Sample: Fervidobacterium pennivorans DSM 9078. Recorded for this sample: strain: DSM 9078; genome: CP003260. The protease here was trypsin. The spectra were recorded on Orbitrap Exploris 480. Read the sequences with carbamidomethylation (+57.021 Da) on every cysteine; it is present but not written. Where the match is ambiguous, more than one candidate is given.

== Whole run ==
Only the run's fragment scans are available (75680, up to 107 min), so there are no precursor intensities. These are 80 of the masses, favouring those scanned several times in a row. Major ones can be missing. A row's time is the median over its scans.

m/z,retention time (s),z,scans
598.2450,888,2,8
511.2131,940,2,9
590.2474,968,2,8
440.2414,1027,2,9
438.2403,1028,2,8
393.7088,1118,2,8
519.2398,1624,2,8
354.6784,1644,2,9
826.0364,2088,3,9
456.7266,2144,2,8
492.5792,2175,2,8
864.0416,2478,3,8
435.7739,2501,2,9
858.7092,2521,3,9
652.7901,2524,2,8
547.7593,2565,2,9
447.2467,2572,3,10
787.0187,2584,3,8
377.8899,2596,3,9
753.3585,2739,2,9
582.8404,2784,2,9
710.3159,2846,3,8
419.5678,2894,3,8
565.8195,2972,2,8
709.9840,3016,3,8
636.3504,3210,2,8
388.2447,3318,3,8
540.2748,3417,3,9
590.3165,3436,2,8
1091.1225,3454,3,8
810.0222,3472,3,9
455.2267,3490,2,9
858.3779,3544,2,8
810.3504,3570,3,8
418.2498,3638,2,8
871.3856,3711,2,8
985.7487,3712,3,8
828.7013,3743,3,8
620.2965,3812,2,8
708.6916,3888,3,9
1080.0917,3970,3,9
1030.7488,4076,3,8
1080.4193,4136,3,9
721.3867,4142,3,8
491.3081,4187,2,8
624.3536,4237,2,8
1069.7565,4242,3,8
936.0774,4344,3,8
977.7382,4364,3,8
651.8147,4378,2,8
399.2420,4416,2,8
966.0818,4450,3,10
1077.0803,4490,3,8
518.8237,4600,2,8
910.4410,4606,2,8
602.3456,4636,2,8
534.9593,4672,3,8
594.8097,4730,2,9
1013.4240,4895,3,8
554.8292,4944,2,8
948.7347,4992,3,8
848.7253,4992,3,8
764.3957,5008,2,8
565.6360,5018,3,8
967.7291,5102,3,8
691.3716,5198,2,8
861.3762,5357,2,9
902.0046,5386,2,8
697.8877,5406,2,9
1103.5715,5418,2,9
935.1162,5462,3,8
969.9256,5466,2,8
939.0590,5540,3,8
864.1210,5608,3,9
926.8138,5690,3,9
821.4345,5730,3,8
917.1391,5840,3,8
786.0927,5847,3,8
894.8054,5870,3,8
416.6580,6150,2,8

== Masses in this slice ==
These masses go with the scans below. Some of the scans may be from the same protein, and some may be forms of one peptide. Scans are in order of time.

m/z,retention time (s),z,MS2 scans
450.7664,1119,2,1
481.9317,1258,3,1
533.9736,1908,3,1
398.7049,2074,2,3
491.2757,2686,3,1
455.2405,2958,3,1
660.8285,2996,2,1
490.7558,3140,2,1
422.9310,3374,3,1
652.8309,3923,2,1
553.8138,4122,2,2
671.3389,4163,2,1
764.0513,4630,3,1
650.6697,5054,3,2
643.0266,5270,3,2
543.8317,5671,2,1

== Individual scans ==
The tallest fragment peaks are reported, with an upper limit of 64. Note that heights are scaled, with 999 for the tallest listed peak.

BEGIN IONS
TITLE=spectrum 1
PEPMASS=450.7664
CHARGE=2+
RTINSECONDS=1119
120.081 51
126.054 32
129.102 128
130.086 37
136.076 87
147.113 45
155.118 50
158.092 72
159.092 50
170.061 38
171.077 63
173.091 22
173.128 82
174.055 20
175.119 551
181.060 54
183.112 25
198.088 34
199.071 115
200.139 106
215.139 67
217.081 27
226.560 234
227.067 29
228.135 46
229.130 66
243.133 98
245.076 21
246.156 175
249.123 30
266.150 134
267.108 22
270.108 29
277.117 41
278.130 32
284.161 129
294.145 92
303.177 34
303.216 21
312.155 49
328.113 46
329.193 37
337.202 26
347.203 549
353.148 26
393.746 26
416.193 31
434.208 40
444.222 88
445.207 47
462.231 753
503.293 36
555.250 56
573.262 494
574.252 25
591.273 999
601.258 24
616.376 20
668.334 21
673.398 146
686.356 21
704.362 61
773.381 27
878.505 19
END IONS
Identified fragments:
175.119	y1
303.216	y2
503.293	y4
616.376	y5
673.398	y6
337.202	y6^2
393.746	y7^2
228.135	b2
158.092	y1-NH3
200.139	a2
Match: NLGLAEKR
Estimated probability: 0.99
Close rivals: none close
Protein: Methyl-accepting chemotaxis protein (Ferpe_0173, H9U9Y1)

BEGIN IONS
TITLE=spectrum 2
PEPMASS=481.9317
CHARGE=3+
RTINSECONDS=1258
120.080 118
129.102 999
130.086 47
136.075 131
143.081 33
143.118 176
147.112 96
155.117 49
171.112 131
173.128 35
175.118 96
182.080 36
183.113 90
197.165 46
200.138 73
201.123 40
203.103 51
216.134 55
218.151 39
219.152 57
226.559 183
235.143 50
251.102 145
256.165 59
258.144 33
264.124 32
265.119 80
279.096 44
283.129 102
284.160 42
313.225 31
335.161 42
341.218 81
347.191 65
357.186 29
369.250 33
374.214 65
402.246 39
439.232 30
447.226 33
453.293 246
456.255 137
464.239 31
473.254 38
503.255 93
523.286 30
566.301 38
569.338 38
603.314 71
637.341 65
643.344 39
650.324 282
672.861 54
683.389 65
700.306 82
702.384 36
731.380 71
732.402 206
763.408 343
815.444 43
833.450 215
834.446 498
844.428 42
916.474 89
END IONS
Identified fragments:
147.112	y1
347.191	y3
603.314	y6
702.384	y7
916.474	y9
566.301	y11^2
637.341	y13^2
672.861	y14^2
171.112	b2
643.344	b7
129.102	y1-H2O
130.086	y1-NH3
258.144	y2-H2O
143.118	a2
Match: VAAASKDVVNAAAEK
Estimated probability: 0.90
Close rivals: none close
Protein: Methyl-accepting chemotaxis protein (Ferpe_0173, H9U9Y1)
Probably mixed in: KAIFEAQR, charge 2, m/z 481.77; its peaks: y1 175.118, b2 200.138, b3 313.225, y3 374.214, y4 503.255, y5 650.324, y6 763.408, y7 834.446

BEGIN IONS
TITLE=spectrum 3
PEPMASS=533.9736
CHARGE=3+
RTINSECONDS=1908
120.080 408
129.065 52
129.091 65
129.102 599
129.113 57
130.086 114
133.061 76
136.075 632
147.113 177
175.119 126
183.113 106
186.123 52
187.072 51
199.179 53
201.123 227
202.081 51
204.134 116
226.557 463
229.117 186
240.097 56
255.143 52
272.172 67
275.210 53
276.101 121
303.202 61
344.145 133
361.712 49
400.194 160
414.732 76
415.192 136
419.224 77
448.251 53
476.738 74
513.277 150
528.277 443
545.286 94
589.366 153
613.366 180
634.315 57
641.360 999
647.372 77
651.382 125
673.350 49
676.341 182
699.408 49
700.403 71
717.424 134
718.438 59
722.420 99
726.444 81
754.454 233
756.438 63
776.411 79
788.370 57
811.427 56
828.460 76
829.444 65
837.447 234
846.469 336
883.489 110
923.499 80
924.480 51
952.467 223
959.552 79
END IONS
Identified fragments:
147.113	y1
275.210	y2
589.366	y5
717.424	y6
846.469	y7
959.552	y8
415.192	b3
528.277	b4
641.360	b5
754.454	b6
883.489	b7
129.102	y1-H2O
130.086	y1-NH3
699.408	y6-H2O
700.403	y6-NH3
828.460	y7-H2O
829.444	y7-NH3
414.732	y7-H2O^2
129.113	a1
613.366	a5
Match: REELLIEQSNLKK
Estimated probability: 0.99
Close rivals: none close
Protein: Transcription termination factor Rho (rho, H9UBJ4)

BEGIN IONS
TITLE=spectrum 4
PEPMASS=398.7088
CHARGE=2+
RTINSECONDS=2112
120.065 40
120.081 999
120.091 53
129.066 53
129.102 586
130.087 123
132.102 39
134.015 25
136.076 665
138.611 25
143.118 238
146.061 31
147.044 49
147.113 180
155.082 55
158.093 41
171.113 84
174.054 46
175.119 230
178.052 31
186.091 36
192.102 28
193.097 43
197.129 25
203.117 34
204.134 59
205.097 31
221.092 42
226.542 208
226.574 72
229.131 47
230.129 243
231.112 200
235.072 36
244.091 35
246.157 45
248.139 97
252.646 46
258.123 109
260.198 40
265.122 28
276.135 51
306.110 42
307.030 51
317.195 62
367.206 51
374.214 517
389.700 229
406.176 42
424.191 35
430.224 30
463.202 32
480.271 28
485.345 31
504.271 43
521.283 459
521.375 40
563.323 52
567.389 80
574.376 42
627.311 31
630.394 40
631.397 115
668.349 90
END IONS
Identified fragments:
175.119	y1
246.157	y2
317.195	y3
374.214	y4
521.283	y5
668.349	y6
276.135	b2
158.093	y1-NH3
229.131	y2-NH3
258.123	b2-H2O
406.176	b3-NH3
463.202	b4-NH3
248.139	a2
389.700	precursor-H2O^2
129.066	GA internal
205.097	FG internal
120.081	Imm-F
Match: QFFGAAR
Estimated probability: 0.99
Close rivals: none close
Protein: Transcription termination factor Rho (rho, H9UBJ4)

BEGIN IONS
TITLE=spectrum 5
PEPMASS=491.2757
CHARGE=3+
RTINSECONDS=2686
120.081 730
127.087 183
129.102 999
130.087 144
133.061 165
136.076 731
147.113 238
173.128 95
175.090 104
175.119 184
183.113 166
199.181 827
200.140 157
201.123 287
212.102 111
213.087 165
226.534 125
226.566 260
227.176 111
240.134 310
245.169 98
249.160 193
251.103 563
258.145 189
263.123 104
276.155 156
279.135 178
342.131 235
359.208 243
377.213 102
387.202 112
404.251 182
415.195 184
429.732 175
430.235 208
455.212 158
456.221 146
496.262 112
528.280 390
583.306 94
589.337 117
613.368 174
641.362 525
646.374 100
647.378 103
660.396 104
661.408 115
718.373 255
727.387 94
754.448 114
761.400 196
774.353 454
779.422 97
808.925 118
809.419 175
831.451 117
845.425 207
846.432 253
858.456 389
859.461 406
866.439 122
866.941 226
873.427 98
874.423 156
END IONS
Against scan 3, this peptide measures about 128.09 Da lighter. The peaks in common include that scan's b3, b4, b5, b6 and y1. Shifted by that mass: that scan's y6 to 589.337 (y5 here), y7 to 718.373 (y6 here), y8 to 831.451 (y7 here).
Identified fragments:
147.113	y1
589.337	y5
718.373	y6
831.451	y7
415.195	b3
528.280	b4
641.362	b5
754.448	b6
129.102	y1-H2O
130.087	y1-NH3
387.202	a3
613.368	a5
Match: REELLIEQSNLK
Estimated probability: 0.99
Close rivals: none close
Protein: Transcription termination factor Rho (rho, H9UBJ4)

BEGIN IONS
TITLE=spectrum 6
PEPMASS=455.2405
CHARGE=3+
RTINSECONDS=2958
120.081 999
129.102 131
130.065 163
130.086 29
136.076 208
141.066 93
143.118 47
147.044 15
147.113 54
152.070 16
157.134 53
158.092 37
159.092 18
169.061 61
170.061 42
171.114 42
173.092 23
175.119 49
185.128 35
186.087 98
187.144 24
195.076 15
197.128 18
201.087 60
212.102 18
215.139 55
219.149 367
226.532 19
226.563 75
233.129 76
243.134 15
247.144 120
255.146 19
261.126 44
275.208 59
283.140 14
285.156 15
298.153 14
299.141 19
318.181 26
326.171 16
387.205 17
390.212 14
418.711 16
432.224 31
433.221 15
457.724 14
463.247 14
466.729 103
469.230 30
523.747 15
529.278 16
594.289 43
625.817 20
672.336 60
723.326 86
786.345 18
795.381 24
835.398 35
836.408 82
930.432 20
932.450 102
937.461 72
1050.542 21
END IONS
Identified fragments:
175.119	y1
463.247	y3
594.289	y4
723.326	y5
836.408	y6
418.711	y6^2
937.461	y7
469.230	y7^2
1050.542	y8
625.817	y10^2
185.128	b2
158.092	y1-NH3
157.134	a2
Match: IAELTLEMCKR
Estimated probability: 0.90
Close rivals: none close
Protein: Transcription termination factor Rho (rho, H9UBJ4)

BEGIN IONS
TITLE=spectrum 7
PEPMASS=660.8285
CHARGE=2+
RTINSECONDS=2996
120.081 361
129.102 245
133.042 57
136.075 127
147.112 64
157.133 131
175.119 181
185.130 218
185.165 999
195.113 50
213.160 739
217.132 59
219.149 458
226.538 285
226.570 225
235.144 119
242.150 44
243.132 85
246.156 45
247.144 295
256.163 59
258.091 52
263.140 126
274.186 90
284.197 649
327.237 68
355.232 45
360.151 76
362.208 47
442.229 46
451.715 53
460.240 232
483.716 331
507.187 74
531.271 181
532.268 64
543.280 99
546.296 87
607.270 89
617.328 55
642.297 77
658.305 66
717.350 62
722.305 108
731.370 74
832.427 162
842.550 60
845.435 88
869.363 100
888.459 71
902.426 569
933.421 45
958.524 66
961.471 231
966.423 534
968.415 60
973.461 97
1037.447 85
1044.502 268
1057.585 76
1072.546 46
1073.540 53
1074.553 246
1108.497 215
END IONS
Identified fragments:
147.112	y1
460.240	y4
607.270	y5
722.305	y6
869.363	y7
966.423	y8
483.716	y8^2
1108.497	y10
213.160	b2
284.197	b3
355.232	b4
129.102	y1-H2O
442.229	y4-H2O
543.280	y5-CH4SO
658.305	y6-CH4SO
902.426	y8-CH4SO
451.715	y8-CH4SO^2
973.461	y9-CH4SO
1044.502	y10-CH4SO
185.165	a2
327.237	a4
157.133	IA-CO internal
185.130	IA internal
256.163	IAA internal
507.187	PFDM[Oxidation] internal
120.081	Imm-F
Match: VIAAPFDM[Oxidation]PSEK
Estimated probability: 0.99
Close rivals: none close
Protein: Transcription termination factor Rho (rho, H9UBJ4)

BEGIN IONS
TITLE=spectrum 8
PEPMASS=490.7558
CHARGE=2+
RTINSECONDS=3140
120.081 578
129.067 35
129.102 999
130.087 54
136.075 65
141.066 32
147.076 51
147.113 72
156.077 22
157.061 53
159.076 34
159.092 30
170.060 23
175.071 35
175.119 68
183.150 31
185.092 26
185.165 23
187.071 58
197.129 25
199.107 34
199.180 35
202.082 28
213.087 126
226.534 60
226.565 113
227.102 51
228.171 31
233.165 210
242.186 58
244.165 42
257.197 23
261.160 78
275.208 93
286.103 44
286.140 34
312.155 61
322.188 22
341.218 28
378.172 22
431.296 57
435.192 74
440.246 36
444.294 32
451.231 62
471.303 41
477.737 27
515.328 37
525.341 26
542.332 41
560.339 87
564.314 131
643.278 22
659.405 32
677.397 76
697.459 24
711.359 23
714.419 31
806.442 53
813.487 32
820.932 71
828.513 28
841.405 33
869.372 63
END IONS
Identified fragments:
322.188	y2
451.231	y3
564.314	y4
677.397	y5
806.442	y6
175.071	b2
157.061	b2-H2O
286.103	b3-H2O
147.076	a2
120.081	Imm-F
Match: SSEIIERF
Estimated probability: 0.85
Close rivals: none close
Protein: Methyl-accepting chemotaxis protein (Ferpe_0173, H9U9Y1)

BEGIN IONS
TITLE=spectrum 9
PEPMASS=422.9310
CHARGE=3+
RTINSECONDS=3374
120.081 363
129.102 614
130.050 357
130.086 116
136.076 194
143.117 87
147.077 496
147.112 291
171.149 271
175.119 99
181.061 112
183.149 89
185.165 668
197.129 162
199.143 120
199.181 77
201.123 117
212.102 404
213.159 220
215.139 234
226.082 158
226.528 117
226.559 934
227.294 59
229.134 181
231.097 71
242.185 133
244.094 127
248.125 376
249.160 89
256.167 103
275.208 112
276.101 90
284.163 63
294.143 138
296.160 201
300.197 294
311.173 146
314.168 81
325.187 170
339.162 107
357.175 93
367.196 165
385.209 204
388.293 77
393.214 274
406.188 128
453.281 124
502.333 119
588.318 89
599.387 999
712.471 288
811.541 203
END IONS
Identified fragments:
147.112	y1
275.208	y2
388.293	y3
502.333	y4
599.387	y5
300.197	y5^2
712.471	y6
811.541	y7
244.094	b2
357.175	b3
129.102	y1-H2O
130.086	y1-NH3
226.082	b2-H2O
339.162	b3-H2O
325.187	LPN internal
453.281	PNLK internal
Match: ENLVVLPNLKK
Estimated probability: 0.99
Close rivals: none close
Protein: Glycosyltransferase (Ferpe_0114, H9U9T1)

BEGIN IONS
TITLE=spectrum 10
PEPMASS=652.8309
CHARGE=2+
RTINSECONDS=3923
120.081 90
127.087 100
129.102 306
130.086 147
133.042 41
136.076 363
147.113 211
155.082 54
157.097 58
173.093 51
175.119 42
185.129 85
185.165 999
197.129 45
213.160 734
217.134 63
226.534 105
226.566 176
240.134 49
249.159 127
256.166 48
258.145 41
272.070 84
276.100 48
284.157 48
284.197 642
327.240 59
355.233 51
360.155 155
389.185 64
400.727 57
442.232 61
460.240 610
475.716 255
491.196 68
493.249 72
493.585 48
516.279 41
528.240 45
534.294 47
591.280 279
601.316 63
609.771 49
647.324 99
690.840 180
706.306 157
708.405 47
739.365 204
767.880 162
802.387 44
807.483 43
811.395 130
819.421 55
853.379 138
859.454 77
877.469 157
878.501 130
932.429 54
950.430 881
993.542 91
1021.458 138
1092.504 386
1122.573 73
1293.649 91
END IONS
Relative to scan 7, this peptide measures about 16.00 Da lighter. The peaks in common include that scan's b2, b3, b4, y1 and y4. Moved by the same mass, divided by the ion's charge: scan 7's y5 to 591.280, y6 to 706.306, y7 to 853.379, y8 to 950.430, y8^2 to 475.716.
Identified fragments:
147.113	y1
460.240	y4
591.280	y5
706.306	y6
853.379	y7
950.430	y8
475.716	y8^2
1021.458	y9
1092.504	y10
213.160	b2
284.197	b3
355.233	b4
129.102	y1-H2O
130.086	y1-NH3
258.145	y2-H2O
442.232	y4-H2O
185.165	a2
327.240	a4
185.129	IA internal
240.134	AAP internal
256.166	IAA internal
360.155	PFD internal
491.196	PFDM internal
120.081	Imm-F
Match: VIAAPFDMPSEK
Estimated probability: 0.99
Close rivals: none close
Protein: Transcription termination factor Rho (rho, H9UBJ4)

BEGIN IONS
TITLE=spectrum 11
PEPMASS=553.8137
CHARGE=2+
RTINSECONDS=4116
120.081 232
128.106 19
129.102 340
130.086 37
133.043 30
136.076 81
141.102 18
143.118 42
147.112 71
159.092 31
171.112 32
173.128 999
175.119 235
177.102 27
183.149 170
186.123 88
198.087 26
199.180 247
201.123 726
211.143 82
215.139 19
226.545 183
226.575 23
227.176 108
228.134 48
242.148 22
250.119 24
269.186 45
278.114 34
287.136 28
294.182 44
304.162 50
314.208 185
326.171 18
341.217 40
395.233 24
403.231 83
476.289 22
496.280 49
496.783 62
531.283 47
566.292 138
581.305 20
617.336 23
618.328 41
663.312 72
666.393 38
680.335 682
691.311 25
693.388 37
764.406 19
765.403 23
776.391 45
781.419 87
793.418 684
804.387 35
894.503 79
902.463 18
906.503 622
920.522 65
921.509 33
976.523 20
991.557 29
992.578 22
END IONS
Identified fragments:
175.119	y1
304.162	y2
403.231	y3
566.292	y4
680.335	y5
793.418	y6
906.503	y7
201.123	b2
314.208	b3
287.136	y2-NH3
663.312	y5-NH3
776.391	y6-NH3
173.128	a2
199.180	LL-CO internal
227.176	LL internal
228.134	LN internal
250.119	NY-CO internal
278.114	NY internal
136.076	Imm-Y
Match: SLLLNYVER
Estimated probability: 0.99
Close rivals: none close
Protein: Methyl-accepting chemotaxis protein (Ferpe_0173, H9U9Y1)
Probably mixed in: GIAVFGLGNTR, charge 2, m/z 552.81; its peaks: b2 171.112, b3 242.148, b4 341.217, y6 617.336, y7 764.406

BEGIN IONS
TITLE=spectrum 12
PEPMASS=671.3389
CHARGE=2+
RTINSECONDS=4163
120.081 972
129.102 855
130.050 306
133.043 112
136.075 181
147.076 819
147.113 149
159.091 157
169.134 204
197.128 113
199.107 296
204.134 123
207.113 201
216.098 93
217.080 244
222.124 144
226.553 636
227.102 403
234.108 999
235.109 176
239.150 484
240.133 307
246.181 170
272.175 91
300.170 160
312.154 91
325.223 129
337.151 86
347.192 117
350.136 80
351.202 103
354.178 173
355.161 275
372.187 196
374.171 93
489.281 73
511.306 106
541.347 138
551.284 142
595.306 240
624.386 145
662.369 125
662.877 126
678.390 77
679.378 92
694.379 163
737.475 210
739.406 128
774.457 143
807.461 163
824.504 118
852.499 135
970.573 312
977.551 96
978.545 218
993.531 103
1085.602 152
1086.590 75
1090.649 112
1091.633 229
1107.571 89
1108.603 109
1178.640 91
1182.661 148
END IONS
Identified fragments:
147.113	y1
246.181	y2
595.306	y5
694.379	y6
807.461	y7
993.531	y9
1107.571	y10
235.109	b2
129.102	y1-H2O
207.113	a2
120.081	Imm-F
Match: FSNGELVSFDVK
Estimated probability: 0.99
Close rivals: none close
Protein: Methyl-accepting chemotaxis protein (Ferpe_0173, H9U9Y1)

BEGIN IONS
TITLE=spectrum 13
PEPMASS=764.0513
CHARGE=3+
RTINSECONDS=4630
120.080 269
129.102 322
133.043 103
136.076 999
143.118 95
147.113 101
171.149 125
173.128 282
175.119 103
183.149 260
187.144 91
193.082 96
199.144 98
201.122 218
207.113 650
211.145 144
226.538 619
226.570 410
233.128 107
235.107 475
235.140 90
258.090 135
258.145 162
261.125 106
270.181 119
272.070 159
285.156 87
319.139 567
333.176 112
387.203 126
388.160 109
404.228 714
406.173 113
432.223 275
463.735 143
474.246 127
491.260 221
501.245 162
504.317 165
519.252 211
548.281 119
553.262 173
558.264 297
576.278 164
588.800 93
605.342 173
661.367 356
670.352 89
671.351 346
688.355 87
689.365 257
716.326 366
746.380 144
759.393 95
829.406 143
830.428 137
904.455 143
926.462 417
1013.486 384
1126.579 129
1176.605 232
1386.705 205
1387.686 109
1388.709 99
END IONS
Identified fragments:
147.113	y1
553.262	y5
716.326	y6
829.406	y7
926.462	y8
463.735	y8^2
1013.486	y9
1126.579	y10
1386.705	y12
235.107	b2
904.455	b9
129.102	y1-H2O
207.113	a2
120.080	Imm-F
136.076	Imm-Y
Match: YAAGADLKNPYLSPIYGDFSK
Estimated probability: 0.90
Close rivals: none close
Protein: Esterase/lipase (Ferpe_1643, H9UDV8)

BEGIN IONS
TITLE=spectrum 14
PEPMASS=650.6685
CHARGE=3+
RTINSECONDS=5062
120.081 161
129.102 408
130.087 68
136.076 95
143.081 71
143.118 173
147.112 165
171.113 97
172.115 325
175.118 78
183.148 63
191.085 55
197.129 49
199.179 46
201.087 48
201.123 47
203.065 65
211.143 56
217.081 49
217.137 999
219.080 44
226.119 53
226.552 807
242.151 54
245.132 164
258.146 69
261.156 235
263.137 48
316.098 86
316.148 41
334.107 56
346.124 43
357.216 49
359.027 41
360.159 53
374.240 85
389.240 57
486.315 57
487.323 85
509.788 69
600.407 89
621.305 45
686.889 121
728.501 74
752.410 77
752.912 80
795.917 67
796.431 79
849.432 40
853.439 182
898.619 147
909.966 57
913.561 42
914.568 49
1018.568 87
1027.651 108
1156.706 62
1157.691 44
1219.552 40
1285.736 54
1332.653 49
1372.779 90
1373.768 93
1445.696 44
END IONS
Identified fragments:
147.112	y1
261.156	y2
374.240	y3
487.323	y4
600.407	y5
728.501	y6
898.619	y8
1027.651	y9
1156.706	y10
1285.736	y11
1372.779	y12
686.889	y12^2
752.410	y13^2
795.917	y14^2
853.439	y15^2
245.132	b2
360.159	b3
129.102	y1-H2O
130.087	y1-NH3
357.216	y3-NH3
217.137	a2
143.118	GL-CO internal
171.113	GL internal
191.085	SM-CO internal
203.065	DS internal
217.081	SE internal
219.080	SM internal
316.098	DSM-H2O internal
316.148	LDS internal
334.107	DSM internal
346.124	SEE internal
752.912	y13^2 iso1
Match: MLDSMSEEEGLKLLLNK
Estimated probability: 0.99
Close rivals: none close
Protein: Transcription termination factor Rho (rho, H9UBJ4)

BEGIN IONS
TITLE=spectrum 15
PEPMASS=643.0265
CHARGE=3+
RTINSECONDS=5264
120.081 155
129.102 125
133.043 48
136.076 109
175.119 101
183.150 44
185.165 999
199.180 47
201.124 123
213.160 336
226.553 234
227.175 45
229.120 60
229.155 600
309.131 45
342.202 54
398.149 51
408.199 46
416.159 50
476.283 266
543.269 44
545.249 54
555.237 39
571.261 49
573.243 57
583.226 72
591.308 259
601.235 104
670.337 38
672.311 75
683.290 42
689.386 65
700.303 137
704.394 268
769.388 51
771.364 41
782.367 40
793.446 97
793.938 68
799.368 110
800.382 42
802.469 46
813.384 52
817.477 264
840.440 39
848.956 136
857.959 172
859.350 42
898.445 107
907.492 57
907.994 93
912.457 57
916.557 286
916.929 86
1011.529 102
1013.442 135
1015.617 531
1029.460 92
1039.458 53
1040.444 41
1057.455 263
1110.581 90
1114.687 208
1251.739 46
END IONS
Identified fragments:
175.119	y1
476.283	y4
591.308	y5
704.394	y6
817.477	y7
916.557	y8
1015.617	y9
1114.687	y10
1251.739	y11
793.446	y14^2
857.959	y15^2
907.492	y16^2
213.160	b2
342.202	b3
813.384	b7
912.457	b8
1011.529	b9
1110.581	b10
848.956	y15-H2O^2
185.165	a2
199.180	LL-CO internal
201.124	SL internal
227.175	LL internal
229.120	VE internal
309.131	GNH internal
408.199	GNHV internal
136.076	Imm-Y
907.994	y16^2 iso1
Match: LVEYGNHVVVLLDSLTR
Estimated probability: 0.99
Close rivals: none close
Protein: Transcription termination factor Rho (rho, H9UBJ4)

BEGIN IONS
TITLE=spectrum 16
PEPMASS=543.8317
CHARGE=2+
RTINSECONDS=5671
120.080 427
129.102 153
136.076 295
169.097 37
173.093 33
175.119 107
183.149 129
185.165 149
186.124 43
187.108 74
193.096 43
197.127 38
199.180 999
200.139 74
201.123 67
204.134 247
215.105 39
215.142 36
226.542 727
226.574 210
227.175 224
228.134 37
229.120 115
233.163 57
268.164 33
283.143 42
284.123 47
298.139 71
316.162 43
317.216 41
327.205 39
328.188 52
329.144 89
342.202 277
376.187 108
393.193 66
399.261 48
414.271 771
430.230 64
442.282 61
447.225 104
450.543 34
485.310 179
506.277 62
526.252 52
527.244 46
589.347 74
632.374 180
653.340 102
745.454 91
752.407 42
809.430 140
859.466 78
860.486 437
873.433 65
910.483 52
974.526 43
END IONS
Identified fragments:
204.134	y2
317.216	y3
414.271	y4
485.310	y5
632.374	y6
745.454	y7
860.486	y8
227.175	b2
342.202	b3
129.102	y1-H2O
186.124	y2-H2O
187.108	y2-NH3
199.180	a2
169.097	AP internal
201.123	ID-CO internal
229.120	ID internal
268.164	PIG internal
376.187	DLF internal
447.225	DLFA internal
120.080	Imm-F
Match: LIDLFAPIGK
Estimated probability: 0.99
Close rivals: none close
Protein: Transcription termination factor Rho (rho, H9UBJ4)

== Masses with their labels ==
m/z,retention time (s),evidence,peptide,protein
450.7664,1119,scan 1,NLGLAEKR,Methyl-accepting chemotaxis protein (H9U9Y1)
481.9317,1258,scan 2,VAAASKDVVNAAAEK,Methyl-accepting chemotaxis protein (H9U9Y1)
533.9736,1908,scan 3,REELLIEQSNLKK,rho
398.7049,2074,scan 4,QFFGAAR,rho
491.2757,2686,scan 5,REELLIEQSNLK,rho
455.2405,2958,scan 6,IAELTLEMCKR,rho
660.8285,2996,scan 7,VIAAPFDM[Oxidation]PSEK,rho
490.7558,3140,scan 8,SSEIIERF,Methyl-accepting chemotaxis protein (H9U9Y1)
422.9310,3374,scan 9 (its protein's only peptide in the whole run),ENLVVLPNLKK,Glycosyltransferase (H9U9T1) (rests on one peptide)
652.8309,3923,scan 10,VIAAPFDMPSEK,rho
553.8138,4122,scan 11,SLLLNYVER,Methyl-accepting chemotaxis protein (H9U9Y1)
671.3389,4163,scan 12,FSNGELVSFDVK,Methyl-accepting chemotaxis protein (H9U9Y1)
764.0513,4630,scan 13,YAAGADLKNPYLSPIYGDFSK,Esterase/lipase (H9UDV8)
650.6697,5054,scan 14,MLDSMSEEEGLKLLLNK,rho
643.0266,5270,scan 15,LVEYGNHVVVLLDSLTR,rho
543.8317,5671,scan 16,LIDLFAPIGK,rho

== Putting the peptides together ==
- Scans 1, 2, 8, 11 and 12: 5 peptides of Methyl-accepting chemotaxis protein (Ferpe_0173, H9U9Y1). These scans cover residues 130-161 and 419-437 of its 767 residues.
- Scans 3, 4, 5, 6, 7, 10, 14, 15 and 16: 8 peptides of Transcription termination factor Rho (rho, H9UBJ4). These scans cover residues 161-170, 227-238, 242-269, 299-305, 367-379 and 386-402 of its 422 residues.